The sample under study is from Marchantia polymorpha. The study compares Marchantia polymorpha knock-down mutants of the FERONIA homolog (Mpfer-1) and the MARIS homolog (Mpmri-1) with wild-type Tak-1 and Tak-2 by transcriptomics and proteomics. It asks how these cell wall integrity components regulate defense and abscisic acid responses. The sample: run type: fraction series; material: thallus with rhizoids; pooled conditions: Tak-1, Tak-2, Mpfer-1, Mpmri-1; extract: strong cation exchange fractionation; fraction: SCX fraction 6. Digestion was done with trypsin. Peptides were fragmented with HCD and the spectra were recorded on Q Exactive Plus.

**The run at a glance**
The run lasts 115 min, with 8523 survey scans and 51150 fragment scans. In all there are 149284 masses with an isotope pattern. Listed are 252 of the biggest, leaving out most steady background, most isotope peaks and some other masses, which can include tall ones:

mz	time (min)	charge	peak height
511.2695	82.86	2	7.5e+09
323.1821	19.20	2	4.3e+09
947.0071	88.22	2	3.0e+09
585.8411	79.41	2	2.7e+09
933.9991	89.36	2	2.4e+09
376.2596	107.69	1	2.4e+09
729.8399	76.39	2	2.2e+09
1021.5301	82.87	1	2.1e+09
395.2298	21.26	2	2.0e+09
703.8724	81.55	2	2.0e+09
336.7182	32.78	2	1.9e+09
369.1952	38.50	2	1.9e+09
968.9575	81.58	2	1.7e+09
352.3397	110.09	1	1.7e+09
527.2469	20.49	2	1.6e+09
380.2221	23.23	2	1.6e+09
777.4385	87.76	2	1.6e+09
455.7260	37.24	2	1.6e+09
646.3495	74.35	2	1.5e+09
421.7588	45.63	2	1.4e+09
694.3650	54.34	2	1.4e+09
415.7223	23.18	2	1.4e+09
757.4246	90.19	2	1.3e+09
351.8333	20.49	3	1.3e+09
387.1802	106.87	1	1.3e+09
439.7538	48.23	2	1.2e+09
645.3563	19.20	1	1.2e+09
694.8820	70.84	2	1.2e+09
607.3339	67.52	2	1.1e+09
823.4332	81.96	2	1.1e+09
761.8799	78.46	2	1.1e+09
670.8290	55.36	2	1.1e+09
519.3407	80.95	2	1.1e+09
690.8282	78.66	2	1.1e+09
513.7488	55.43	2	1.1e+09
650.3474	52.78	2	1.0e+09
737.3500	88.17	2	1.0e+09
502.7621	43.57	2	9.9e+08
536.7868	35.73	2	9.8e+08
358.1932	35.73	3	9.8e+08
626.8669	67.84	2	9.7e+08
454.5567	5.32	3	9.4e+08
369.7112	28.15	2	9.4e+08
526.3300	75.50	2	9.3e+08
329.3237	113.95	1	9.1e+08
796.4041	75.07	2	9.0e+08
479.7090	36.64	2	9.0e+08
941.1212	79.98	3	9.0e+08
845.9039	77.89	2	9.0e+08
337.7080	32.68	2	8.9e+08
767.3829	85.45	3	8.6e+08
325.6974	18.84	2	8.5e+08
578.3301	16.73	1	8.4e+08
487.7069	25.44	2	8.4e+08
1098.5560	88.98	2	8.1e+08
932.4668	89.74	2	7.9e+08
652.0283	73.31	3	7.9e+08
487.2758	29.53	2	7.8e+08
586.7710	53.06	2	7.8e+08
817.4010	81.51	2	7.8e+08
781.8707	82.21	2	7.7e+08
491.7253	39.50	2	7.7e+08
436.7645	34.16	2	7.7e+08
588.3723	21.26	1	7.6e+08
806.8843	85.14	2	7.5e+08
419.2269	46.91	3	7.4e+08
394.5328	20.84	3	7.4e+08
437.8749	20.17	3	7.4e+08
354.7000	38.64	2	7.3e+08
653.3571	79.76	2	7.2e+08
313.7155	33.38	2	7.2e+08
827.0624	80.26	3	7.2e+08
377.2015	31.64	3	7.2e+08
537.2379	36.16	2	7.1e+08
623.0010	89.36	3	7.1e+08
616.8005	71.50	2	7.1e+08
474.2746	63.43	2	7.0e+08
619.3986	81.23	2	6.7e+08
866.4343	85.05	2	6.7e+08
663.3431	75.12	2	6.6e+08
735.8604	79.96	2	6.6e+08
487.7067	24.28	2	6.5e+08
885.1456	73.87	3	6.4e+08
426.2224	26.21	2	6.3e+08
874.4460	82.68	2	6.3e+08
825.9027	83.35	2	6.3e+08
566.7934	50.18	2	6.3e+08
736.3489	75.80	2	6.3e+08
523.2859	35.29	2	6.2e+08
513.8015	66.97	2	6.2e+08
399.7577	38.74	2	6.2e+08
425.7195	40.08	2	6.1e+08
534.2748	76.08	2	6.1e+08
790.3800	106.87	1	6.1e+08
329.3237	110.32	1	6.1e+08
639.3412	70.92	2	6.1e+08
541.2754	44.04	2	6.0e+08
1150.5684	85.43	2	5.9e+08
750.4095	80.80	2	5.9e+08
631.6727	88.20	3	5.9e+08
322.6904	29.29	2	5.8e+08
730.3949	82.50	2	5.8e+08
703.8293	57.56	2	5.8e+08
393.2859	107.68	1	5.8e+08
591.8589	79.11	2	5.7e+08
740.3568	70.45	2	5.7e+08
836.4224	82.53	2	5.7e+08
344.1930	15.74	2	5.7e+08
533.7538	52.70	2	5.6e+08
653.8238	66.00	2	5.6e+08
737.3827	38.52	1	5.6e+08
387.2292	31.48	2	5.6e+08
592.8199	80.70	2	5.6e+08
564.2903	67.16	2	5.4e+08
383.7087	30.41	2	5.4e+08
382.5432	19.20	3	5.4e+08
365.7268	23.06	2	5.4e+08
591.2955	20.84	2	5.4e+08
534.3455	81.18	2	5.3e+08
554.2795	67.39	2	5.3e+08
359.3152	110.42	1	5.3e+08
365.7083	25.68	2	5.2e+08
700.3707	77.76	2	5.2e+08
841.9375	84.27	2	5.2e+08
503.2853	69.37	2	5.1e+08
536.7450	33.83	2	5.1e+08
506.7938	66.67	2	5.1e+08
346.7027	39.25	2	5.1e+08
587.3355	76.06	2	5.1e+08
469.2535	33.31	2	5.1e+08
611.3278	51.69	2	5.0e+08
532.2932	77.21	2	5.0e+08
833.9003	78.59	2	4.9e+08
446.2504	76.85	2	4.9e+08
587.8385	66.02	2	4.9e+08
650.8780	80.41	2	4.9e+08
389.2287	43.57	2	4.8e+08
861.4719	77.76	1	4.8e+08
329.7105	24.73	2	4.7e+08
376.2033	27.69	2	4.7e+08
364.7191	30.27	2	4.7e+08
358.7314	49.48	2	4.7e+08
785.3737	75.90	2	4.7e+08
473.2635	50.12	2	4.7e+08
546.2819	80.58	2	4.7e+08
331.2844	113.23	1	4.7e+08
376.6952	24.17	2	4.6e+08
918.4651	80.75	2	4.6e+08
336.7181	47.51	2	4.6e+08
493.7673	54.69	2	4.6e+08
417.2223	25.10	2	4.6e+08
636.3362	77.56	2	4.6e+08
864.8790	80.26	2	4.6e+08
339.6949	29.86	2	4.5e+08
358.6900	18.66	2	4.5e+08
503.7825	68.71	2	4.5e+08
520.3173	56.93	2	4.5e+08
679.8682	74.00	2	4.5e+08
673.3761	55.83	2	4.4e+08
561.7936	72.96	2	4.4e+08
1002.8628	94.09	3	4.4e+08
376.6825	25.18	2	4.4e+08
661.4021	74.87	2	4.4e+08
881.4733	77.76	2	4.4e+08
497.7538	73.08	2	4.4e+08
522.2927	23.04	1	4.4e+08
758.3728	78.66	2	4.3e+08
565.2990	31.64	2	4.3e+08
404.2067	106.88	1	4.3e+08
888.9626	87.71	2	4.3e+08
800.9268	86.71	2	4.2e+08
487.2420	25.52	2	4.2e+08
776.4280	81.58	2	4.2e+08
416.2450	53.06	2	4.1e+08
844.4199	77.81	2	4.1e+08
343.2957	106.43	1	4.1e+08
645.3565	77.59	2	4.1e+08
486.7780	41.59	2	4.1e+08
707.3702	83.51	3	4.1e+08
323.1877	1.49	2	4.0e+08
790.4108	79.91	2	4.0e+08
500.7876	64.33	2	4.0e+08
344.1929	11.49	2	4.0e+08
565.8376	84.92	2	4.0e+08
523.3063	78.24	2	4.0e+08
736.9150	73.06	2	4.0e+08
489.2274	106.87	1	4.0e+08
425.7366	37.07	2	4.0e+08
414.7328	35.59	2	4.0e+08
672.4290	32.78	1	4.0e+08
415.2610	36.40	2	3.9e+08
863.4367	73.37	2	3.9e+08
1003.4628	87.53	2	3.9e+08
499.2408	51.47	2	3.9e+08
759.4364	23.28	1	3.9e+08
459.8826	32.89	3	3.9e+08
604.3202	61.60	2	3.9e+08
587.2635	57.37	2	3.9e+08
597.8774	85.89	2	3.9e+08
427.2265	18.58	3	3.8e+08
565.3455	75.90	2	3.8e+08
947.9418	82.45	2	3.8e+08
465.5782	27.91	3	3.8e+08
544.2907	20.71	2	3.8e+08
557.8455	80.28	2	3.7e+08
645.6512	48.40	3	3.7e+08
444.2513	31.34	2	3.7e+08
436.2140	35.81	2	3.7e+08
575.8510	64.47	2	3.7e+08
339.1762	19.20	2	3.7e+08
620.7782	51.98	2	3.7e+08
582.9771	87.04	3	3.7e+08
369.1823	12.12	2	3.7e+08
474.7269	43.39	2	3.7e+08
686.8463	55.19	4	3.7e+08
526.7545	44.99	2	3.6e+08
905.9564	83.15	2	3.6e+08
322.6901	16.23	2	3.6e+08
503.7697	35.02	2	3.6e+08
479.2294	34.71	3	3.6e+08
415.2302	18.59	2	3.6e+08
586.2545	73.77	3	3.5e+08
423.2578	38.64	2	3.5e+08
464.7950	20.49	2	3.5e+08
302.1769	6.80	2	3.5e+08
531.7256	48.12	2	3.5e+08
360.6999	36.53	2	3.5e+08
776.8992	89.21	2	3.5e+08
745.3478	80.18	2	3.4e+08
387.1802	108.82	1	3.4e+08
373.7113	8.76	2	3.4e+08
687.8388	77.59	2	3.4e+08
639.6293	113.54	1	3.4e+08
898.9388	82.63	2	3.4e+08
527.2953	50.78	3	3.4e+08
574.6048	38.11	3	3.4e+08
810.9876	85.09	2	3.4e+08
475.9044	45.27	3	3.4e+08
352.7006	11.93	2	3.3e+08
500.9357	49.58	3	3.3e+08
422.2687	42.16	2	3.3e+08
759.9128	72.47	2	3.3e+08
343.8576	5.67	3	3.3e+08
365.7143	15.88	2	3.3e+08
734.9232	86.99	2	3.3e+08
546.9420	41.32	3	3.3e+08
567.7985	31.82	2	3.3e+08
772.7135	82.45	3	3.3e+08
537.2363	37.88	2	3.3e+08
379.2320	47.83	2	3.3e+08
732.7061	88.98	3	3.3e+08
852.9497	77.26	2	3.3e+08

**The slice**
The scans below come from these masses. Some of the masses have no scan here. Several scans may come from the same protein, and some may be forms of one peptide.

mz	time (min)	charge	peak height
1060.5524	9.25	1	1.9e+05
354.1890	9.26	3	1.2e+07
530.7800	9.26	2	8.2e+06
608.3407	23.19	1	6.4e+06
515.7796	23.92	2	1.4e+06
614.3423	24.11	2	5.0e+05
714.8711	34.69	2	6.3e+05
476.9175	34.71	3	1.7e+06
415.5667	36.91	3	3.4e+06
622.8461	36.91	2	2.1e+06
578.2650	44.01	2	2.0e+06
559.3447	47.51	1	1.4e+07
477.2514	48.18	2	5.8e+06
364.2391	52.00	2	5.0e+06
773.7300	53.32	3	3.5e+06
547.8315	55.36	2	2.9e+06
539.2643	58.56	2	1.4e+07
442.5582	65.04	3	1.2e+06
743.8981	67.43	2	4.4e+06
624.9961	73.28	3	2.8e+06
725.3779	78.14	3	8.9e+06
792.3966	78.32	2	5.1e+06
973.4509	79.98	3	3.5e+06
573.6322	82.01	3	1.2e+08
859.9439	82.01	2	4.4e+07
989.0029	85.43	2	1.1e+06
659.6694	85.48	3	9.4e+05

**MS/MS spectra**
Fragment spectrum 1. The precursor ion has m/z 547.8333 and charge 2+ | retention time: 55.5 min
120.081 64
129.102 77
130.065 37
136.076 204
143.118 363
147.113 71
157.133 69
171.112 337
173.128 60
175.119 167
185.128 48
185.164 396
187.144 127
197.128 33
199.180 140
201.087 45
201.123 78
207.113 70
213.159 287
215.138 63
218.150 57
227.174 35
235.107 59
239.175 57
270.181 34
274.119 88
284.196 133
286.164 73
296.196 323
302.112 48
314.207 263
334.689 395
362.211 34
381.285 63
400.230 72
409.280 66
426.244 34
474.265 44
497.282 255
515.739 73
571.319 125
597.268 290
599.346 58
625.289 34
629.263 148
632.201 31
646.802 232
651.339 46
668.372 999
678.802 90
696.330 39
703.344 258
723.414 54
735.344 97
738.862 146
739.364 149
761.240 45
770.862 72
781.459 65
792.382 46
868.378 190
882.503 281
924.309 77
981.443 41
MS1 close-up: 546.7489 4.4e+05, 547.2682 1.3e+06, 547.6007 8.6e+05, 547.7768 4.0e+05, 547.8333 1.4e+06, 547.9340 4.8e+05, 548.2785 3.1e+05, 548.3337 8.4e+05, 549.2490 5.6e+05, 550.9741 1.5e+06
Labelled peaks: y1 +R at 175.119 | y4 +PTT at 474.265 | y5 +P at 571.319 | y5 2+ at 286.164 | y6 +P at 668.372 | y6 2+ at 334.689 | y7 +L at 781.459 | y8 +T at 882.503 | b2 +LV at 213.159 | b3 +T at 314.207 | y6-NH3 at 651.339 | b3-H2O at 296.196 | b4-H2O at 409.280 | a2 at 185.164 | internal VT-CO at 173.128 | internal TL-CO at 187.144 | internal TL-H2O at 197.128 | internal VT at 201.123 | internal TL at 215.138
Top hit: LVTLPPPTTR, probability 0.95
Probably co-isolated: LLGDASESFR (2+, m/z 547.78): b2 at 227.174 | b3 at 284.196 | y5 at 625.289 | y6 at 696.330 | y8 at 868.378

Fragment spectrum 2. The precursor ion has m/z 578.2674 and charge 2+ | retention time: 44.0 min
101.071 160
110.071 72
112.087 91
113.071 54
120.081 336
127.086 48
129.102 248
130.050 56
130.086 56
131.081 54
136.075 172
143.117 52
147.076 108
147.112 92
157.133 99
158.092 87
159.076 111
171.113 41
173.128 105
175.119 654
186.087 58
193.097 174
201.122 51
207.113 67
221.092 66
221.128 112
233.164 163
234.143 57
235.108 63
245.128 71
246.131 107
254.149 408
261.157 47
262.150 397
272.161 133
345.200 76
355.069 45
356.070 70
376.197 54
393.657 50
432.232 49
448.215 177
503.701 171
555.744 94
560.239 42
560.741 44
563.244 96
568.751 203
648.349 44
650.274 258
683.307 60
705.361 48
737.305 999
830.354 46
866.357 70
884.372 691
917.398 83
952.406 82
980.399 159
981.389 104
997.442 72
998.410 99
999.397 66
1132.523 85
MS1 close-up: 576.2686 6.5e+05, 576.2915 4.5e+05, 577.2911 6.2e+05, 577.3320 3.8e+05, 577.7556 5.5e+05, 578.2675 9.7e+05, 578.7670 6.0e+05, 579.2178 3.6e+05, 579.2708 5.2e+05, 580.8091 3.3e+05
Labelled peaks: y1 +R at 175.119 | y2 +S at 262.150 | y4 +AD at 448.215 | y5 +D at 563.244 | y6 +S at 650.274 | y7 +S at 737.305 | y8 +F at 884.372 | b2 +AS at 159.076 | b3 +L at 272.161 | y1-NH3 at 158.092 | y8-H2O at 866.357 | b3-H2O at 254.149 | a2 at 131.081 | internal SL-CO at 173.128 | internal SL at 201.122 | internal FS-CO at 207.113 | internal LF-CO at 233.164 | internal FS at 235.108 | internal LF at 261.157 | imm R-NH3 at 112.087 | imm F at 120.081
Top hit: ASLFSSDADSR, probability 0.99

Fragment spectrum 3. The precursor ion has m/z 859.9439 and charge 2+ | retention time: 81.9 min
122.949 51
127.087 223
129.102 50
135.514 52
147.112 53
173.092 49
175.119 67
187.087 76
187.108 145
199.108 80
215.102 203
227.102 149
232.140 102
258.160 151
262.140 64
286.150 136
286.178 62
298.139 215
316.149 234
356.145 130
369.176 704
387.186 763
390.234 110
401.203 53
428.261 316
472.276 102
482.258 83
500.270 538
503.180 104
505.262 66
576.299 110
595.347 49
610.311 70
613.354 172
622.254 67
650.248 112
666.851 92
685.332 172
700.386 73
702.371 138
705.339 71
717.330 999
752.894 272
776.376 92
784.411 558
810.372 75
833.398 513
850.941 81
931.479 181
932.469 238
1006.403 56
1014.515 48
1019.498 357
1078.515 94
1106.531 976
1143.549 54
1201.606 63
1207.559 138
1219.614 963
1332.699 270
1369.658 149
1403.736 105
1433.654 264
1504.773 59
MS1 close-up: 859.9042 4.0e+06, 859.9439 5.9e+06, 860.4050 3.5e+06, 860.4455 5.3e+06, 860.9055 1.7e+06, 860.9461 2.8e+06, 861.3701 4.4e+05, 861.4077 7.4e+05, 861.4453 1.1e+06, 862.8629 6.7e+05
Labelled peaks: y1 +K at 147.112 | y2 +D at 262.140 | y3 +K at 390.234 | y4 +D at 505.262 | y5 +A at 576.299 | y6 +E at 705.339 | y7 +A at 776.376 | y8 +G at 833.398 | y9 +V at 932.469 | y10 +S at 1019.498 | y11 +S at 1106.531 | y12 +L at 1219.614 | y12 2+ at 610.311 | y13 +I at 1332.699 | y13 2+ at 666.851 | y14 +A at 1403.736 | y14 2+ at 702.371 | y15 +T at 1504.773 | y15 2+ at 752.894 | b2 +DV at 215.102 | b3 +T at 316.149 | b4 +A at 387.186 | b5 +I at 500.270 | b6 +L at 613.354 | b7 +S at 700.386 | y1-H2O at 129.102 | y12-H2O at 1201.606 | b3-H2O at 298.139 | b4-H2O at 369.176 | b5-H2O at 482.258 | b6-H2O at 595.347 | a2 at 187.108 | a5 at 472.276 | precursor-H2O 2+ at 850.941 | internal TA at 173.092 | internal TAI at 286.178
Top hit: DVTAILSSVGAEADKDK, probability 0.99
Probably co-isolated: VWPEEM[+15.9949]FPMQPVGR (2+, m/z 859.91): y1 at 175.119 | y2 at 232.140 | y4 at 428.261 | y7 at 784.411 | y8 at 931.479 | y9 at 1078.515 | y10 at 1207.559 | y12 at 1433.654

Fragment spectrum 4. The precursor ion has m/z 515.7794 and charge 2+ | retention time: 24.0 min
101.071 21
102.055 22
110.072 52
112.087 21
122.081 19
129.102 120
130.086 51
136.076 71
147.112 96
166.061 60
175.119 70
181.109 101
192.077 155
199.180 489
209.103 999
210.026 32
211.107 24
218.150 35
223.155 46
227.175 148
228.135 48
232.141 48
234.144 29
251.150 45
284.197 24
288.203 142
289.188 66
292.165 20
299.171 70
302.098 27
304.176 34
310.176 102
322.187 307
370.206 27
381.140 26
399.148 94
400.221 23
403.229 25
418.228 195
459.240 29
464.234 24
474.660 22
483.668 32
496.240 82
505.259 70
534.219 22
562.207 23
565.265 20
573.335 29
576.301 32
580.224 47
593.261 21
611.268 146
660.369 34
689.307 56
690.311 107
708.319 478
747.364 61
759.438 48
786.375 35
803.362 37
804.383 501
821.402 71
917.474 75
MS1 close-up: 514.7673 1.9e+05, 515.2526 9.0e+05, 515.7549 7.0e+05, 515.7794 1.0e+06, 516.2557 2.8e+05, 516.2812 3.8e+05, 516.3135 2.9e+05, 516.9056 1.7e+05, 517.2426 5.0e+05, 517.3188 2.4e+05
Labelled peaks: y1 +K at 147.112 | y2 +S at 234.144 | y4 +PS at 418.228 | y5 +S at 505.259 | y6 +A at 576.301 | y8 +GN at 747.364 | y9 +G at 804.383 | y10 +L at 917.474 | y10 2+ at 459.240 | b2 +LL at 227.175 | b3 +G at 284.197 | y1-H2O at 129.102 | y1-NH3 at 130.086 | y4-H2O at 400.221 | y9-H2O at 786.375 | a2 at 199.180 | internal LGG at 228.135
Top hit: LLGGNASPSSK, probability 0.99

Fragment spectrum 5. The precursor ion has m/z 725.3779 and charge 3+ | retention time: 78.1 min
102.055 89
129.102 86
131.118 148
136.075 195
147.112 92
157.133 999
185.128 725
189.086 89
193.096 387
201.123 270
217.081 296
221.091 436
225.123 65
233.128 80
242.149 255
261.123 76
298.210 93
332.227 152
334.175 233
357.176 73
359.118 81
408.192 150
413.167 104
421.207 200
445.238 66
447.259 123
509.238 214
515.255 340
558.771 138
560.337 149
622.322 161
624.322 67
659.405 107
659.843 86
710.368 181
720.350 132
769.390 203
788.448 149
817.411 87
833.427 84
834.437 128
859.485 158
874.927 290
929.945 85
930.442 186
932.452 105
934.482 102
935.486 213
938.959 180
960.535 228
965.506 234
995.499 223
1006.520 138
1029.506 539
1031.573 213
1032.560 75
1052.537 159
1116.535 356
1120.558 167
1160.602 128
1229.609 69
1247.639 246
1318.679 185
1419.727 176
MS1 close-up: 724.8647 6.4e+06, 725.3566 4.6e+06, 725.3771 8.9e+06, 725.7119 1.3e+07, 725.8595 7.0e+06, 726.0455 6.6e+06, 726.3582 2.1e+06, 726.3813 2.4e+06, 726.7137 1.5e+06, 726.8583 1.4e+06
Labelled peaks: y1 +K at 147.112 | y3 +GK at 332.227 | y4 +D at 447.259 | y5 +I at 560.337 | y6 +V at 659.405 | y7 +E at 788.448 | y8 +A at 859.485 | y9 +T at 960.535 | y10 +A at 1031.573 | y11 +E at 1160.602 | y12 +S at 1247.639 | y12 2+ at 624.322 | y13 +A at 1318.679 | y13 2+ at 659.843 | y14 +T at 1419.727 | y14 2+ at 710.368 | y16 2+ +DV at 817.411 | y17 2+ +D at 874.927 | y18 2+ +Q at 938.959 | y19 2+ +L at 995.499 | b2 +AI at 185.128 | b3 +L at 298.210 | y1-H2O at 129.102 | y18-H2O 2+ at 929.945 | y18-NH3 2+ at 930.442 | a2 at 157.133 | internal SE-CO at 189.086 | internal VT at 201.123 | internal SE at 217.081 | internal LQ at 242.149 | internal LQD at 357.176 | internal QDD at 359.118 | imm E at 102.055
Top hit: AILQDDVTASEATAEVIDGKK, probability 0.99

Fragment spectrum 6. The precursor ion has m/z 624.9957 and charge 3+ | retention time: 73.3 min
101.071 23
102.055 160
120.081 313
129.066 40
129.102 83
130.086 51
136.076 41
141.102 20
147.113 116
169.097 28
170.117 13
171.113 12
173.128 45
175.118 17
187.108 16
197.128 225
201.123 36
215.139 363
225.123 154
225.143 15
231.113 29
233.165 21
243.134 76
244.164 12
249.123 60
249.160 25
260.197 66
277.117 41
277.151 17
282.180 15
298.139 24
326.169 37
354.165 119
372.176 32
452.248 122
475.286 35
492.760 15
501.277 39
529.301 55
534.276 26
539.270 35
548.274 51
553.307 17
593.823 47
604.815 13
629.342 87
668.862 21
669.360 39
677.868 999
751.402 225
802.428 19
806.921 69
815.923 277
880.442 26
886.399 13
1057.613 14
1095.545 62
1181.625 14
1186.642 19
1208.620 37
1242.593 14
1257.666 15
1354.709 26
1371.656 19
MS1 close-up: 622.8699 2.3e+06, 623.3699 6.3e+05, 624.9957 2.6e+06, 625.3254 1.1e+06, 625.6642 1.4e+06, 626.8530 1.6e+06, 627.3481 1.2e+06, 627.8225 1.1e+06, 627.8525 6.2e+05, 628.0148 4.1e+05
Labelled peaks: y1 +K at 147.113 | y2 +L at 260.197 | y4 +SQ at 475.286 | y7 +PTE at 802.428 | y9 2+ +VR at 529.301 | y10 +E at 1186.642 | y10 2+ at 593.823 | y11 +A at 1257.666 | y11 2+ at 629.342 | y12 2+ +P at 677.868 | y13 2+ +F at 751.402 | y14 2+ +E at 815.923 | b2 +EI at 243.134 | b3 +E at 372.176 | y1-H2O at 129.102 | y1-NH3 at 130.086 | y12-H2O 2+ at 668.862 | y12-NH3 2+ at 669.360 | y14-H2O 2+ at 806.921 | b2-H2O at 225.123 | b3-H2O at 354.165 | a1 at 102.055 | a2 at 215.139 | internal PA-CO at 141.102 | internal PA at 169.097 | internal EF-CO at 249.123 | internal EF at 277.117 | internal PAE at 298.139 | internal PAEVR at 553.307 | imm Q at 101.071 | imm F at 120.081
Top hit: EIEFPAEVRPTESQLK, probability 0.99

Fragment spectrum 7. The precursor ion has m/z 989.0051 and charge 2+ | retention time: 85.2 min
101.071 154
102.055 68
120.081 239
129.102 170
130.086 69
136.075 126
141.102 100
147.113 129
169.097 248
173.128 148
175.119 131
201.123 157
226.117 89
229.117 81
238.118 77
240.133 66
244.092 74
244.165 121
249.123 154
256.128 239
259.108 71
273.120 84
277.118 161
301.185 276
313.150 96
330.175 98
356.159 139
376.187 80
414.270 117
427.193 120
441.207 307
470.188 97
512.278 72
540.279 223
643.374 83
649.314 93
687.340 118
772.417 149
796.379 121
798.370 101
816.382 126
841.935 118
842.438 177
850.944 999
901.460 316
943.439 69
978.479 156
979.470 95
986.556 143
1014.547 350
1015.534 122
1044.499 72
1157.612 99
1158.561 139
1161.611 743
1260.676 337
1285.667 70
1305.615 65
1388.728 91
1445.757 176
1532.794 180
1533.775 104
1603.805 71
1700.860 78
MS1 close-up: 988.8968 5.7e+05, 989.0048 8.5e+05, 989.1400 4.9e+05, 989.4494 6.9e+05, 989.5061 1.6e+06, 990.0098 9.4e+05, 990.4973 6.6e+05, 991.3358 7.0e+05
Labelled peaks: y1 +K at 147.113 | y2 +P at 244.165 | y3 +G at 301.185 | y4 +I at 414.270 | y6 +TQ at 643.374 | y7 +E at 772.417 | y8 +E at 901.460 | y9 +L at 1014.547 | y10 +F at 1161.611 | y11 +V at 1260.676 | y12 +Q at 1388.728 | y13 +G at 1445.757 | y14 +S at 1532.794 | y16 2+ +PA at 850.944 | b2 +EF at 277.118 | b8 at 816.382 | y1-H2O at 129.102 | y1-NH3 at 130.086 | y16-H2O 2+ at 841.935 | b2-H2O at 259.108 | b3-H2O at 356.159 | b4-H2O at 427.193 | b8-H2O at 798.370 | a1 at 102.055 | a2 at 249.123 | internal PA-CO at 141.102 | internal PA at 169.097 | internal PAS-H2O at 238.118 | internal PAS at 256.128 | internal SGQ at 273.120 | internal PASG at 313.150 | internal PASGQ at 441.207 | internal PASGQV at 540.279 | imm Q at 101.071 | imm F at 120.081 | y16-H2O 2+ isotope at 842.438
Top hit: EFPASGQVFLEETQIGPK, probability 0.99
Probably co-isolated: TVGGGDDAFNTFFSETGAGK (2+, m/z 989.45): b2 at 201.123 | y7 at 649.314 | y8 at 796.379 | y10 at 1044.499 | y12 at 1305.615

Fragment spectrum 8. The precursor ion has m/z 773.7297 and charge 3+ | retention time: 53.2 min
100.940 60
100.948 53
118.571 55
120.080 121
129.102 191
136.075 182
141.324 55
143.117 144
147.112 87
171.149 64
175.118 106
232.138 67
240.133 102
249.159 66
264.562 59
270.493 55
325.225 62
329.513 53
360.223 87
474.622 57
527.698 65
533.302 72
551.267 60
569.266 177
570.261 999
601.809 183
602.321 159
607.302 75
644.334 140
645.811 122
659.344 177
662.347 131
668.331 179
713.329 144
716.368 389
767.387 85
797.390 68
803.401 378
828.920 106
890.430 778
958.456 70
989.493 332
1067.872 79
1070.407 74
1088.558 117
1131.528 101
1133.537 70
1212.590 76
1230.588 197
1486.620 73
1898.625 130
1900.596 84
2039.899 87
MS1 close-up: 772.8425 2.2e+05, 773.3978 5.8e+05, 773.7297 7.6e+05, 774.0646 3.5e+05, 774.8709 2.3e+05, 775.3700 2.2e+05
Labelled peaks: y1 +K at 147.112 | y4 +AAA at 360.223 | y8 at 602.321 | y9 +G at 659.344 | y10 +G at 716.368 | y11 +S at 803.401 | y12 +S at 890.430 | y13 +V at 989.493 | y14 +V at 1088.558 | y22 2+ at 828.920 | b6 at 662.347 | b13 at 1131.528 | b14 +V at 1230.588 | y1-H2O at 129.102 | b2-H2O at 240.133 | b6-H2O at 644.334 | b14-H2O at 1212.590 | b14-NH3 2+ at 607.302 | precursor-H2O 3+ at 767.387 | imm F at 120.080
Top hit: EKFASVPSGGGGGVVVSSGGGGGAAAAK picked at isotope +1, probability 0.90

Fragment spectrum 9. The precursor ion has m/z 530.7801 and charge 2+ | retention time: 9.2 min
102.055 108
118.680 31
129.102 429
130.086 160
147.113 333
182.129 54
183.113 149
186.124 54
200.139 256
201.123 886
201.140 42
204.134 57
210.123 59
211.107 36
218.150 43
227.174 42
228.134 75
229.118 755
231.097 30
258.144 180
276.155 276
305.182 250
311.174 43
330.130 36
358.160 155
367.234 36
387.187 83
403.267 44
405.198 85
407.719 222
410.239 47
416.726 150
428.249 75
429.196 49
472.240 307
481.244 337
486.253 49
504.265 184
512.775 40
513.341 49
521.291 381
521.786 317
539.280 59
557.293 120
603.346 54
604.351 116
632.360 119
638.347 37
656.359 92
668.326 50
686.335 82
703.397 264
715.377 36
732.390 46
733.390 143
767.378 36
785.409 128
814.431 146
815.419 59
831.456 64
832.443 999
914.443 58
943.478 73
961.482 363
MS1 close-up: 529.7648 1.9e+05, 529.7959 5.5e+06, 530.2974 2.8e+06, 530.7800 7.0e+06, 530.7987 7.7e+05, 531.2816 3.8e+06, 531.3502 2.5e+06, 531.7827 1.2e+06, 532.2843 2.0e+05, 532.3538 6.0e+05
Labelled peaks: y1 +K at 147.113 | y2 +E at 276.155 | y3 +E at 405.198 | y4 +V at 504.265 | y5 +K at 632.360 | y6 +A at 703.397 | y7 +E at 832.443 | y7 2+ at 416.726 | y8 +E at 961.482 | y8 2+ at 481.244 | b2 +VE at 229.118 | b3 +E at 358.160 | b4 +A at 429.196 | b5 +K at 557.293 | b6 +V at 656.359 | b7 +E at 785.409 | b8 +E at 914.443 | y1-H2O at 129.102 | y1-NH3 at 130.086 | y2-H2O at 258.144 | y3-H2O at 387.187 | y4-H2O at 486.253 | y7-H2O at 814.431 | y7-NH3 at 815.419 | y7-H2O 2+ at 407.719 | y8-H2O at 943.478 | y8-H2O 2+ at 472.240 | b2-H2O at 211.107 | b5-H2O at 539.280 | b6-H2O at 638.347 | a2 at 201.123 | internal AK at 200.139 | internal EEA at 330.130 | internal EAKV at 428.249 | imm E at 102.055
Top hit: VEEAKVEEK, probability 0.99
Probably co-isolated: QVVEAEAGKK (2+, m/z 529.80): b2 at 228.134 | y4 at 403.267 | y6 at 603.346 | y7 at 732.390 | y8 at 831.456

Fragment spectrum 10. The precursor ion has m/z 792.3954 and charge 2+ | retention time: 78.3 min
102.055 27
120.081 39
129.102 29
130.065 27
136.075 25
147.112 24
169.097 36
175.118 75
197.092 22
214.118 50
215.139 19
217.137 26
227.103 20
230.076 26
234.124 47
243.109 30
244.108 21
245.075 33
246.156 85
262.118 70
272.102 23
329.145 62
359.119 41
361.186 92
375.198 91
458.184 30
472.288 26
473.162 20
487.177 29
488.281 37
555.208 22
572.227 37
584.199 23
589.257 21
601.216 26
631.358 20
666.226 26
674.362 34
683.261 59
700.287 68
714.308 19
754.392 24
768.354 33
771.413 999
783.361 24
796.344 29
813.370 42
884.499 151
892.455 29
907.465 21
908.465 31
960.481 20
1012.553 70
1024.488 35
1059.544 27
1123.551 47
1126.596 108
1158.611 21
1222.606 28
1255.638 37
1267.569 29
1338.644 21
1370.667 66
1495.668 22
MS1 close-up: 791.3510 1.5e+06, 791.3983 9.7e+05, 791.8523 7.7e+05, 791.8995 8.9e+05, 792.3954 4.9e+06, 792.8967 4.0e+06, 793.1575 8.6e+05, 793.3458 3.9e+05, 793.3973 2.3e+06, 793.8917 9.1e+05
Labelled peaks: y1 +R at 175.118 | y2 +A at 246.156 | y3 +E at 375.198 | y4 +I at 488.281 | y5 +W at 674.362 | y6 +P at 771.413 | y7 +I at 884.499 | y8 +Q at 1012.553 | y9 +N at 1126.596 | y10 +E at 1255.638 | y11 +D at 1370.667 | b2 +VN at 214.118 | b3 +D at 329.145 | b4 +E at 458.184 | b5 +N at 572.227 | b6 +Q at 700.287 | b7 +I at 813.370 | y6-NH3 at 754.392 | b2-NH3 at 197.092 | b5-NH3 at 555.208 | b6-NH3 at 683.261 | b7-NH3 at 796.344 | internal ND at 230.076 | internal NQ at 243.109 | internal DE at 245.075 | internal NDE at 359.119 | internal NDEN at 473.162 | internal DENQ at 487.177 | imm E at 102.055
Top hit: VNDENQIPWIEAR, probability 0.99

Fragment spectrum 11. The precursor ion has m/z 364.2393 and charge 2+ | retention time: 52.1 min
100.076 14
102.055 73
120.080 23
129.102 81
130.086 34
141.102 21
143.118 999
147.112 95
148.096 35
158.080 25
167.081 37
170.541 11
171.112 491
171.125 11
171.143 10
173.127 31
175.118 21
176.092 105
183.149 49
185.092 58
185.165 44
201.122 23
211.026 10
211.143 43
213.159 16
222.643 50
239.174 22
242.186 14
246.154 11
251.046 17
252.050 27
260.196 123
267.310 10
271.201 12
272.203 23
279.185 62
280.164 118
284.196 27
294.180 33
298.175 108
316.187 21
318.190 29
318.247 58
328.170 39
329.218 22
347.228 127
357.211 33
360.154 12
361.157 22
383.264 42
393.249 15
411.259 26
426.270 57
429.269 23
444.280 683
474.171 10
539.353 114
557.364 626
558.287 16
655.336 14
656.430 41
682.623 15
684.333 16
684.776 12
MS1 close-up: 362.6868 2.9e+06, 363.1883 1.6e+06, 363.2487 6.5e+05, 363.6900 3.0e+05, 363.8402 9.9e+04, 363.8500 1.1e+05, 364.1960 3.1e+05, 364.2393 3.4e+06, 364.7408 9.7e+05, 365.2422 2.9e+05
Labelled peaks: y1 +K at 147.112 | y2 +L at 260.196 | y3 +S at 347.228 | y4 +P at 444.280 | y4 2+ at 222.643 | y5 +L at 557.364 | y5 2+ at 279.185 | y6 +V at 656.430 | b2 +AV at 171.112 | b3 +L at 284.196 | y1-H2O at 129.102 | y1-NH3 at 130.086 | y2-H2O at 242.186 | y3-H2O at 329.218 | y4-H2O at 426.270 | y5-H2O at 539.353 | a2 at 143.118 | internal PS-H2O at 167.081 | internal SL-CO at 173.127 | internal LP-CO at 183.149 | internal PS at 185.092 | internal VL-CO at 185.165 | internal SL at 201.122 | internal LP at 211.143 | internal VL at 213.159 | internal LPS-H2O at 280.164 | internal LPS at 298.175 | internal LPSL at 411.259
Top hit: AVLPSLK, probability 0.90

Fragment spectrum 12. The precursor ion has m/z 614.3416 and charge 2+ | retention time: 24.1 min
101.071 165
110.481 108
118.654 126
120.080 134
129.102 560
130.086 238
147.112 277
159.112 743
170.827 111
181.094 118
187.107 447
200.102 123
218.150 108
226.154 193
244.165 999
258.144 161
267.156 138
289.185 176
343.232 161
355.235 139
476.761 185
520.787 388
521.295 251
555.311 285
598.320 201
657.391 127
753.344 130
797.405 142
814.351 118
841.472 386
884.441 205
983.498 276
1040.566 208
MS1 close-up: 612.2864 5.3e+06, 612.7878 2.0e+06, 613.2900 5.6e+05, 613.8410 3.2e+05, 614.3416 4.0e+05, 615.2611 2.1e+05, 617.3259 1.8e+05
Labelled peaks: y1 +K at 147.112 | y2 +P at 244.165 | y3 +V at 343.232 | y5 +PD at 555.311 | y8 +SAK at 841.472 | y10 +AQ at 1040.566 | y10 2+ at 520.787 | b2 +SV at 187.107 | b3 +A at 258.144 | b9 at 884.441 | y1-H2O at 129.102 | y1-NH3 at 130.086 | y2-H2O at 226.154 | y9-NH3 2+ at 476.761 | a2 at 159.112 | internal AQ at 200.102 | imm Q at 101.071
Top hit: SVAQSAKPDVPK picked at isotope +1, probability 0.99

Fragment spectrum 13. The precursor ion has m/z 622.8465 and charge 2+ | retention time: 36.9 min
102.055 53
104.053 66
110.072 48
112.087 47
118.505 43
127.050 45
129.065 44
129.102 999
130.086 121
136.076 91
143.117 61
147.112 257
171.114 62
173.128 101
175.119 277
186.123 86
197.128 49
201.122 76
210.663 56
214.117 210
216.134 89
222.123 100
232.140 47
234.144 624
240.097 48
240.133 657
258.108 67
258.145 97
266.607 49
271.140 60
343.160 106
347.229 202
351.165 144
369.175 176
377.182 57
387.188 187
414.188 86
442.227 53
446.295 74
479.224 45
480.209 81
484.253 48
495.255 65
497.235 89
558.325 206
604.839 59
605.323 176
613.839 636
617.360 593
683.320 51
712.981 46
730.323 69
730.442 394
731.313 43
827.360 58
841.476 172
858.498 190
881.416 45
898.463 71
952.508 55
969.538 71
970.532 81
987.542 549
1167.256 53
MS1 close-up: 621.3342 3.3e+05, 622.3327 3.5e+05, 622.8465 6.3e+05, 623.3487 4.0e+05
Labelled peaks: y1 +K at 147.112 | y2 +S at 234.144 | y3 +L at 347.229 | y4 +V at 446.295 | y6 +GN at 617.360 | y7 +L at 730.442 | y8 +Q at 858.498 | y9 +E at 987.542 | y10 2+ +K at 558.325 | b2 +EK at 258.145 | b3 +E at 387.188 | b8 at 898.463 | y1-H2O at 129.102 | y1-NH3 at 130.086 | y2-H2O at 216.134 | y8-NH3 at 841.476 | y9-H2O at 969.538 | y9-NH3 at 970.532 | b2-H2O at 240.133 | b3-H2O at 369.175 | b4-H2O at 497.235 | a1 at 102.055 | precursor-H2O 2+ at 613.839 | internal LG-CO at 143.117 | internal LG at 171.114 | internal LS-CO at 173.128 | internal NV-CO at 186.123 | internal LS at 201.122 | internal NV at 214.117 | internal EQ-H2O at 240.097 | internal EQ at 258.108 | internal GNV at 271.140
Top hit: EKEQLGNVLSK, probability 0.99

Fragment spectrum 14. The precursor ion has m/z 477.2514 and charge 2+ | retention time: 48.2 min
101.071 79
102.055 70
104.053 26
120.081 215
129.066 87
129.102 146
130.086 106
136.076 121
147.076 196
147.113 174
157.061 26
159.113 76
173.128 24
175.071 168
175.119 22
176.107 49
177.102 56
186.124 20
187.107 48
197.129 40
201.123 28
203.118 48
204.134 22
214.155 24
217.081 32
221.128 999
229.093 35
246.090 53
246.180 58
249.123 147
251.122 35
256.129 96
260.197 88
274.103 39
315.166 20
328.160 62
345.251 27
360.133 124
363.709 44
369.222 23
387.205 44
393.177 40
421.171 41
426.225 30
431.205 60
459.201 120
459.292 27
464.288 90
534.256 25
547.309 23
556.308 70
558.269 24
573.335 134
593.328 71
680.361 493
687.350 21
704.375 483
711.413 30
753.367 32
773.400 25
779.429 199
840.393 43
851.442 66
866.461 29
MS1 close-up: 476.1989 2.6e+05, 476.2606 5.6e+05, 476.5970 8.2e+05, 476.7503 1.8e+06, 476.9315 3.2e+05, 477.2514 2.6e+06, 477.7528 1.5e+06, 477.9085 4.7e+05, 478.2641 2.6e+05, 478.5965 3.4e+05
Labelled peaks: y1 +K at 147.113 | y2 +L at 260.197 | y4 +GF at 464.288 | y5 +E at 593.328 | y6 +S at 680.361 | y7 +V at 779.429 | y8 +S at 866.461 | b2 +SS at 175.071 | y1-H2O at 129.102 | y1-NH3 at 130.086 | b2-H2O at 157.061 | b3-H2O at 256.129 | a2 at 147.076 | internal SEG at 274.103 | internal SEGF at 421.171 | imm E at 102.055 | imm F at 120.081
Top hit: SSVSEGFLK, probability 0.99

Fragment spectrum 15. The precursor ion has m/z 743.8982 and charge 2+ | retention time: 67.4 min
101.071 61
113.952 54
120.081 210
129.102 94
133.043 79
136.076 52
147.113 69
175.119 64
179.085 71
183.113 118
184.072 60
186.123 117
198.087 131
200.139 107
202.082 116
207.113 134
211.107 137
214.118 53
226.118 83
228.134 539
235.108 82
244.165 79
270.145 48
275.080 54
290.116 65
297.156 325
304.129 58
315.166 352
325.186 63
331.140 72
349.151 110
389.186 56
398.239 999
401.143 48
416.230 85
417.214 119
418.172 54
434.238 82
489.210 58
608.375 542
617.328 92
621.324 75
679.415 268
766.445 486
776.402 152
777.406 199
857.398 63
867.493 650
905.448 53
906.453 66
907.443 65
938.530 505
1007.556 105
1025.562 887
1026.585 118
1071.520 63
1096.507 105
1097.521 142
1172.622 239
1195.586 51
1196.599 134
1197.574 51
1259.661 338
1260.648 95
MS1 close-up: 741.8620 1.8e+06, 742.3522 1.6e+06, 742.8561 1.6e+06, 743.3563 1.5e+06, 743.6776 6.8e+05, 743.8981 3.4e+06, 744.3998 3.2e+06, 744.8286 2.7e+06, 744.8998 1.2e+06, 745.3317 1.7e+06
Labelled peaks: y1 +K at 147.113 | y2 +P at 244.165 | y4 +PG at 398.239 | y6 +PL at 608.375 | y7 +A at 679.415 | y8 +S at 766.445 | y9 +T at 867.493 | y10 +A at 938.530 | y11 +S at 1025.562 | y12 +F at 1172.622 | y13 +S at 1259.661 | b2 +IN at 228.134 | b3 +S at 315.166 | y1-H2O at 129.102 | y11-H2O at 1007.556 | y13-H2O 2+ at 621.324 | b2-NH3 at 211.107 | b3-H2O at 297.156 | a2 at 200.139 | internal NS-H2O at 184.072 | internal NS at 202.082 | internal SF-CO at 207.113 | internal SF at 235.108 | internal NSF-H2O at 331.140 | internal NSF at 349.151 | imm F at 120.081
Top hit: INSFSATSAPLPGPK, probability 0.99

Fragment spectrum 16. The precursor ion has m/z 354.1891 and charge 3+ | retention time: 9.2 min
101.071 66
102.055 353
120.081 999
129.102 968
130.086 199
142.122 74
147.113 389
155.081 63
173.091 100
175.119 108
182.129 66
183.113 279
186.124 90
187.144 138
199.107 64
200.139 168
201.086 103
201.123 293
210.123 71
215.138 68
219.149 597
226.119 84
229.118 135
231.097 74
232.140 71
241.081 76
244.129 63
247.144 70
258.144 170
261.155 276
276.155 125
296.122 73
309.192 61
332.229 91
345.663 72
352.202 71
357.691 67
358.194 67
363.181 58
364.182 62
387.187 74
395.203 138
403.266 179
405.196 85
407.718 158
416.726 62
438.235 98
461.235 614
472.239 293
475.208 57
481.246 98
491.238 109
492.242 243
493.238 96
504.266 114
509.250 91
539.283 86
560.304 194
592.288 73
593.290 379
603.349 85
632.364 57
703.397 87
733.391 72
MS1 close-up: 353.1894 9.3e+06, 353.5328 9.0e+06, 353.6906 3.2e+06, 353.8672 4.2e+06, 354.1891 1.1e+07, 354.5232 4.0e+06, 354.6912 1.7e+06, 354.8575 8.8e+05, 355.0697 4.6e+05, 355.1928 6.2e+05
The same neutral mass as scan 9, in a different charge state and at about the same time. Shared peaks include scan 9's y1, y2, y3, y4, y5, y6, y7 2+ and y8 2+.
Labelled peaks: y1 +K at 147.113 | y2 +E at 276.155 | y3 +E at 405.196 | y4 +V at 504.266 | y5 +K at 632.364 | y6 +A at 703.397 | y6 2+ at 352.202 | y7 2+ +E at 416.726 | y8 2+ +E at 481.246 | b2 +VE at 229.118 | y1-H2O at 129.102 | y1-NH3 at 130.086 | y2-H2O at 258.144 | y3-H2O at 387.187 | y7-H2O 2+ at 407.718 | y8-H2O 2+ at 472.239 | b5-H2O at 539.283 | a2 at 201.123 | imm E at 102.055
Top hit: VEEAKVEEK, probability 0.99

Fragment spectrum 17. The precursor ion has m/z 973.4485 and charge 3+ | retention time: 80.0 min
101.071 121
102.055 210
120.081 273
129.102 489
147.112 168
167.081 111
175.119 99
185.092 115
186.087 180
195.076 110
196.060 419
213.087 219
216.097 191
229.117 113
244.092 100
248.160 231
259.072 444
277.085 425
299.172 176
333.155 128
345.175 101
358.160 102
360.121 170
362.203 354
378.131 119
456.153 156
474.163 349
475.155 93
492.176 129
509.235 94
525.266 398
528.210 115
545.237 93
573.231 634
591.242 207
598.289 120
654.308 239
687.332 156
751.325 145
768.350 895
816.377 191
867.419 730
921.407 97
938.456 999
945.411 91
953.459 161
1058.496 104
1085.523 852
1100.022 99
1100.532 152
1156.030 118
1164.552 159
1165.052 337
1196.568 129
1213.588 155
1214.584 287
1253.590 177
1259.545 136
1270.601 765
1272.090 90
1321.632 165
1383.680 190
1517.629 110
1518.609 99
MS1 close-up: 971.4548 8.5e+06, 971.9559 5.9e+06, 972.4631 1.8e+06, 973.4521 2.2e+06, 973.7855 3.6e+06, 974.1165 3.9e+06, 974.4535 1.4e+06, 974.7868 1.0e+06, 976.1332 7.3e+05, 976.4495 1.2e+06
Labelled peaks: y1 +K at 147.112 | y2 +T at 248.160 | y3 +N at 362.203 | y4 +Y at 525.266 | y5 +E at 654.308 | y6 +N at 768.350 | y7 +V at 867.419 | y8 +A at 938.456 | y9 +F at 1085.523 | y10 +Q at 1213.588 | y11 +G at 1270.601 | y12 +L at 1383.680 | y19 2+ at 1100.022 | y20 2+ +E at 1164.552 | y23 2+ +TNV at 1321.632 | b2 +EM[+15.9949] at 277.085 | b3 +T at 378.131 | b4 +N at 492.176 | b5 +V at 591.242 | y1-H2O at 129.102 | y3-NH3 at 345.175 | y6-NH3 at 751.325 | y10-H2O 2+ at 598.289 | y20-NH3 2+ at 1156.030 | b2-CH4SO at 213.087 | b2-H2O at 259.072 | b3-H2O at 360.121 | b4-H2O at 474.163 | b5-H2O at 573.231 | b11-H2O at 1259.545 | b13-H2O at 1517.629 | b13-NH3 at 1518.609 | a1 at 102.055 | internal GQ at 186.087 | internal TN at 216.097 | internal VE at 229.117 | internal EN at 244.092 | internal LGQ at 299.172 | internal GQF at 333.155 | internal VEE at 358.160 | imm Q at 101.071 | imm F at 120.081 | y19 2+ isotope at 1100.532 | y20 2+ isotope at 1165.052
Top hit: EM[+15.9949]TNVENSEKVEELGQFAVNEYNTK, probability 0.99

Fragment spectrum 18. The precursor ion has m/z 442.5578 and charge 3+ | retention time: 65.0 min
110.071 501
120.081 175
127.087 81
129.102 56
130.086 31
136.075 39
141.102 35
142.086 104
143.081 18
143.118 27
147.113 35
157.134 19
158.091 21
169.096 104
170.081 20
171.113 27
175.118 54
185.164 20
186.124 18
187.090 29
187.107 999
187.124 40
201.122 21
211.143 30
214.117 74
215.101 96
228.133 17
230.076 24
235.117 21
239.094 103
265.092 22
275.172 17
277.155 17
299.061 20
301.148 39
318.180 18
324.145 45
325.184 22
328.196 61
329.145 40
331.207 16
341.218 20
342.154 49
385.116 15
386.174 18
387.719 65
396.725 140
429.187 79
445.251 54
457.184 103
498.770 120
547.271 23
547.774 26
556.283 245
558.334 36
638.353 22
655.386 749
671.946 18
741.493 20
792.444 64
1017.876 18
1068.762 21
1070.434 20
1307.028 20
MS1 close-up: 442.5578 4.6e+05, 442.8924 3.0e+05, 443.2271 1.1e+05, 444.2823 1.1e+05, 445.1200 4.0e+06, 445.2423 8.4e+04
Labelled peaks: y1 +R at 175.118 | y3 +VG at 331.207 | y4 +N at 445.251 | y5 +L at 558.334 | y6 +P at 655.386 | y6 2+ at 328.196 | y7 +H at 792.444 | y7 2+ at 396.725 | y9 2+ +GF at 498.770 | y10 2+ +D at 556.283 | b2 +DV at 215.101 | y1-NH3 at 158.091 | y6-NH3 at 638.353 | a2 at 187.107 | internal NV-CO at 186.124 | internal PL at 211.143 | internal NV at 214.117 | internal LN at 228.133 | internal HP at 235.117 | internal PLN at 325.184 | internal GFH at 342.154 | internal DGFH at 457.184 | imm H at 110.071 | imm F at 120.081
Top hit: DVDGFHPLNVGR, probability 0.99

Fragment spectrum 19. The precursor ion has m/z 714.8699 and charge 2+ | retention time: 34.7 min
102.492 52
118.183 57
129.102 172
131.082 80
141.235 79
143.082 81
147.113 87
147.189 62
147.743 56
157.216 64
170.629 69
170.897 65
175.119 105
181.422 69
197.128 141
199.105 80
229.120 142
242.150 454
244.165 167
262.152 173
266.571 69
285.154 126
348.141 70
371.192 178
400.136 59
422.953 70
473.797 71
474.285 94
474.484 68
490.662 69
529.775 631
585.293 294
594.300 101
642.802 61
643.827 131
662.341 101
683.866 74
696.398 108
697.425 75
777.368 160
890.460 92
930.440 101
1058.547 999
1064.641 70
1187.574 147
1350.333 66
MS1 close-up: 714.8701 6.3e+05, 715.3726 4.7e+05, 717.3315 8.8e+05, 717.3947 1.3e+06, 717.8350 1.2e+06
Labelled peaks: y1 +K at 147.113 | y5 at 662.341 | y6 +D at 777.368 | y7 +L at 890.460 | y9 +PA at 1058.547 | y9 2+ at 529.775 | y10 +E at 1187.574 | y10 2+ at 594.300 | y11 2+ +V at 643.827 | b2 +AA at 143.082 | b3 +V at 242.150 | b4 +E at 371.192 | y1-H2O at 129.102 | y10-H2O 2+ at 585.293 | internal VE at 229.120
Top hit: AAVEPALDEETRK, probability 0.99

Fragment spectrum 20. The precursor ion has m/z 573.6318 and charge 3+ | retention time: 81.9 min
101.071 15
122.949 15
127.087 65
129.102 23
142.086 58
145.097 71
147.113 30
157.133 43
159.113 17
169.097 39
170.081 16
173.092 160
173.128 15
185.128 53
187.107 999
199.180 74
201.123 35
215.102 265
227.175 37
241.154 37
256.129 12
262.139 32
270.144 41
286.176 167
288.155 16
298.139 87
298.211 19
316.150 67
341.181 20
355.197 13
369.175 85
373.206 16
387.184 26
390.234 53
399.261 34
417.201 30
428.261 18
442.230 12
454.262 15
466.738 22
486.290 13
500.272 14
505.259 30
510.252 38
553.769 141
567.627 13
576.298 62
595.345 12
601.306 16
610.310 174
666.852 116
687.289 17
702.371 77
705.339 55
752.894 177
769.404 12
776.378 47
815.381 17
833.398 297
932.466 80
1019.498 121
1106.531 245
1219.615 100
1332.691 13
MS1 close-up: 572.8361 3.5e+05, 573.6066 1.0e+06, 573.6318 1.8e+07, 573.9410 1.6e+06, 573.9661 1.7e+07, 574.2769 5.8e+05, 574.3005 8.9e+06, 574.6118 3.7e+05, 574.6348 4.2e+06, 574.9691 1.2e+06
The same neutral mass as scan 3, at another charge and at about the same time. Recurring here: scan 3's y10, y11, y12, y12 2+, y13, y13 2+, y14 2+ and y15 2+.
Labelled peaks: y1 +K at 147.113 | y2 +D at 262.139 | y3 +K at 390.234 | y4 +D at 505.259 | y5 +A at 576.298 | y6 +E at 705.339 | y7 +A at 776.378 | y8 +G at 833.398 | y8 2+ at 417.201 | y9 +V at 932.466 | y9 2+ at 466.738 | y10 +S at 1019.498 | y10 2+ at 510.252 | y11 +S at 1106.531 | y11 2+ at 553.769 | y12 +L at 1219.615 | y12 2+ at 610.310 | y13 +I at 1332.691 | y13 2+ at 666.852 | y14 2+ +A at 702.371 | y15 2+ +T at 752.894 | b2 +DV at 215.102 | b3 +T at 316.150 | b4 +A at 387.184 | b5 +I at 500.272 | y1-H2O at 129.102 | y3-NH3 at 373.206 | y8-H2O at 815.381 | y12-H2O 2+ at 601.306 | b3-H2O at 298.139 | b4-H2O at 369.175 | b6-H2O at 595.345 | b8-H2O at 769.404 | a2 at 187.107 | a3 at 288.155 | precursor-H2O 3+ at 567.627 | internal TA-CO at 145.097 | internal AI-CO at 157.133 | internal TA at 173.092 | internal VT-CO at 173.128 | internal AI at 185.128 | internal IL-CO at 199.180 | internal VT at 201.123 | internal IL at 227.175 | internal TAI at 286.176 | internal AIL at 298.211 | internal TAIL at 399.261
Top hit: DVTAILSSVGAEADKDK, probability 0.99

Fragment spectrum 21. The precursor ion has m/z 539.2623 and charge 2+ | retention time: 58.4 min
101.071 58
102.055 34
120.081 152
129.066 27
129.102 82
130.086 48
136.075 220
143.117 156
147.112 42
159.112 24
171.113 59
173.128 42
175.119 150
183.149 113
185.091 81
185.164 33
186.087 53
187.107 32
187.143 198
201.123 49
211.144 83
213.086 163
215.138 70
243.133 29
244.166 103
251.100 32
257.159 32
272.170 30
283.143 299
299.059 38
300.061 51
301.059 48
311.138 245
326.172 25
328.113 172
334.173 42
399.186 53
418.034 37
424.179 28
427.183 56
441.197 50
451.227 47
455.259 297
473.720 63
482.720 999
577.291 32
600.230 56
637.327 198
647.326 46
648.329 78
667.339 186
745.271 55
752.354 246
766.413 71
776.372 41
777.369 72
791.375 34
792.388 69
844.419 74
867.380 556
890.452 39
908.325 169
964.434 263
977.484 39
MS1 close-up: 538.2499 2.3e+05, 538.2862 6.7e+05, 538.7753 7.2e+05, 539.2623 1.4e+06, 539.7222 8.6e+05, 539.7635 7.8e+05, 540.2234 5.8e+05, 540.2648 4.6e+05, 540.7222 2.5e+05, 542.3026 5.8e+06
Labelled peaks: y1 +R at 175.119 | y3 +FE at 451.227 | y5 +VS at 637.327 | y6 +D at 752.354 | y7 +D at 867.380 | y8 +P at 964.434 | y8 2+ at 482.720 | b2 +LP at 211.144 | b3 +D at 326.172 | b4 +D at 441.197 | y8-H2O 2+ at 473.720 | a2 at 183.149 | internal VS-CO at 159.112 | internal PD-CO at 185.091 | internal VS at 187.107 | internal PD at 213.086 | internal PDD at 328.113 | internal VSF at 334.173 | internal PDDV at 427.183 | imm E at 102.055 | imm F at 120.081
Top hit: LPDDVSFER, probability 0.99

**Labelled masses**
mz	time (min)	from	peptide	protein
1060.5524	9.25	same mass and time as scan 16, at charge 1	VEEAKVEEK	Uncharacterized protein (A0A176VYG5)
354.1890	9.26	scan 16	VEEAKVEEK	Uncharacterized protein (A0A176VYG5)
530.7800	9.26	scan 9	VEEAKVEEK	Uncharacterized protein (A0A176VYG5)
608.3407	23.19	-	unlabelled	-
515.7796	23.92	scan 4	LLGGNASPSSK	Uncharacterized protein (A0A176VYG5)
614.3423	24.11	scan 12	SVAQSAKPDVPK picked at isotope +1	C2 NT-type domain-containing protein (A0A176WNA3)
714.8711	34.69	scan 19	AAVEPALDEETRK	C2 NT-type domain-containing protein (A0A176WNA3)
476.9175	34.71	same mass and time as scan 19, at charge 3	AAVEPALDEETRK	C2 NT-type domain-containing protein (A0A176WNA3)
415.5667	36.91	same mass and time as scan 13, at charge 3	EKEQLGNVLSK	Ribosome biogenesis regulatory protein (A0A176VYR5)
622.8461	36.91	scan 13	EKEQLGNVLSK	Ribosome biogenesis regulatory protein (A0A176VYR5)
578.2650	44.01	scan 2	ASLFSSDADSR	C2 NT-type domain-containing protein (A0A176WNA3)
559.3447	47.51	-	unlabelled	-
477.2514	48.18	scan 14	SSVSEGFLK	polyribonucleotide nucleotidyltransferase (A0A176VPF2)
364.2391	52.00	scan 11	AVLPSLK	NAD(P)-binding domain-containing protein (A0AAF6AS26)
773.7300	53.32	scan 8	EKFASVPSGGGGGVVVSSGGGGGAAAAK picked at isotope +1	Uncharacterized protein (A0A176VYG5)
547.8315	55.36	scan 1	LVTLPPPTTR	Ribosome biogenesis regulatory protein (A0A176VYR5)
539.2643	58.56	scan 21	LPDDVSFER	BZIP domain-containing protein (A0AAF6AVX9)
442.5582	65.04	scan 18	DVDGFHPLNVGR	Uncharacterized protein (A0A2R6XJG1)
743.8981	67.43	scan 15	INSFSATSAPLPGPK	BZIP domain-containing protein (A0AAF6AVX9)
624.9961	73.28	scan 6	EIEFPAEVRPTESQLK	NAD(P)-binding domain-containing protein (A0AAF6AS26)
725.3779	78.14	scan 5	AILQDDVTASEATAEVIDGKK	Uncharacterized protein (A0A2R6XJG1)
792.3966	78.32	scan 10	VNDENQIPWIEAR	Ribosome biogenesis regulatory protein (A0A176VYR5)
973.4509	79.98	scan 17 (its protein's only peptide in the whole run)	EM[+15.9949]TNVENSEKVEELGQFAVNEYNTK	Cysteine proteinase inhibitor (A0A176VSA1) (rests on one peptide)
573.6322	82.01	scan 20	DVTAILSSVGAEADKDK	Uncharacterized protein (A0A176VYG5)
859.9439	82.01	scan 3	DVTAILSSVGAEADKDK	Uncharacterized protein (A0A176VYG5)
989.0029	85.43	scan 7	EFPASGQVFLEETQIGPK	polyribonucleotide nucleotidyltransferase (A0A176VPF2)
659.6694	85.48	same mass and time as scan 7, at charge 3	EFPASGQVFLEETQIGPK	polyribonucleotide nucleotidyltransferase (A0A176VPF2)

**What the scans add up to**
- Scans 1, 10 and 13: 3 peptides of Ribosome biogenesis regulatory protein (AXG93_4620s2170, A0A176VYR5). These scans cover residues 76-85, 136-148 and 269-279 of its 378 residues.
- Scans 2, 12 and 19: 3 peptides of C2 NT-type domain-containing protein (AXG93_2884s1090, A0A176WNA3). These scans cover residues 192-204, 362-373 and 479-489 of its 1434 residues.
- Scans 3, 4, 8, 9, 16 and 20: 4 peptides of Uncharacterized protein (AXG93_2145s1470, A0A176VYG5). These scans cover residues 11-38 and 60-96 of its 113 residues.
- Scans 5 and 18: 2 peptides of Uncharacterized protein (MARPO_0012s0185, A0A2R6XJG1). These scans cover residues 96-116 and 225-236 of its 399 residues.
- Scans 6 and 11: 2 peptides of NAD(P)-binding domain-containing protein (Mp_1g19860, A0AAF6AS26). These scans cover residues 42-57 and 184-190 of its 234 residues.
- Scans 7 and 14: 2 peptides of polyribonucleotide nucleotidyltransferase (AXG93_2035s1730, A0A176VPF2). These scans cover residues 76-93 and 825-833 of its 948 residues.
- Scans 15 and 21: 2 peptides of BZIP domain-containing protein (Mp_3g00600, A0AAF6AVX9). These scans cover residues 146-154 and 184-198 of its 465 residues.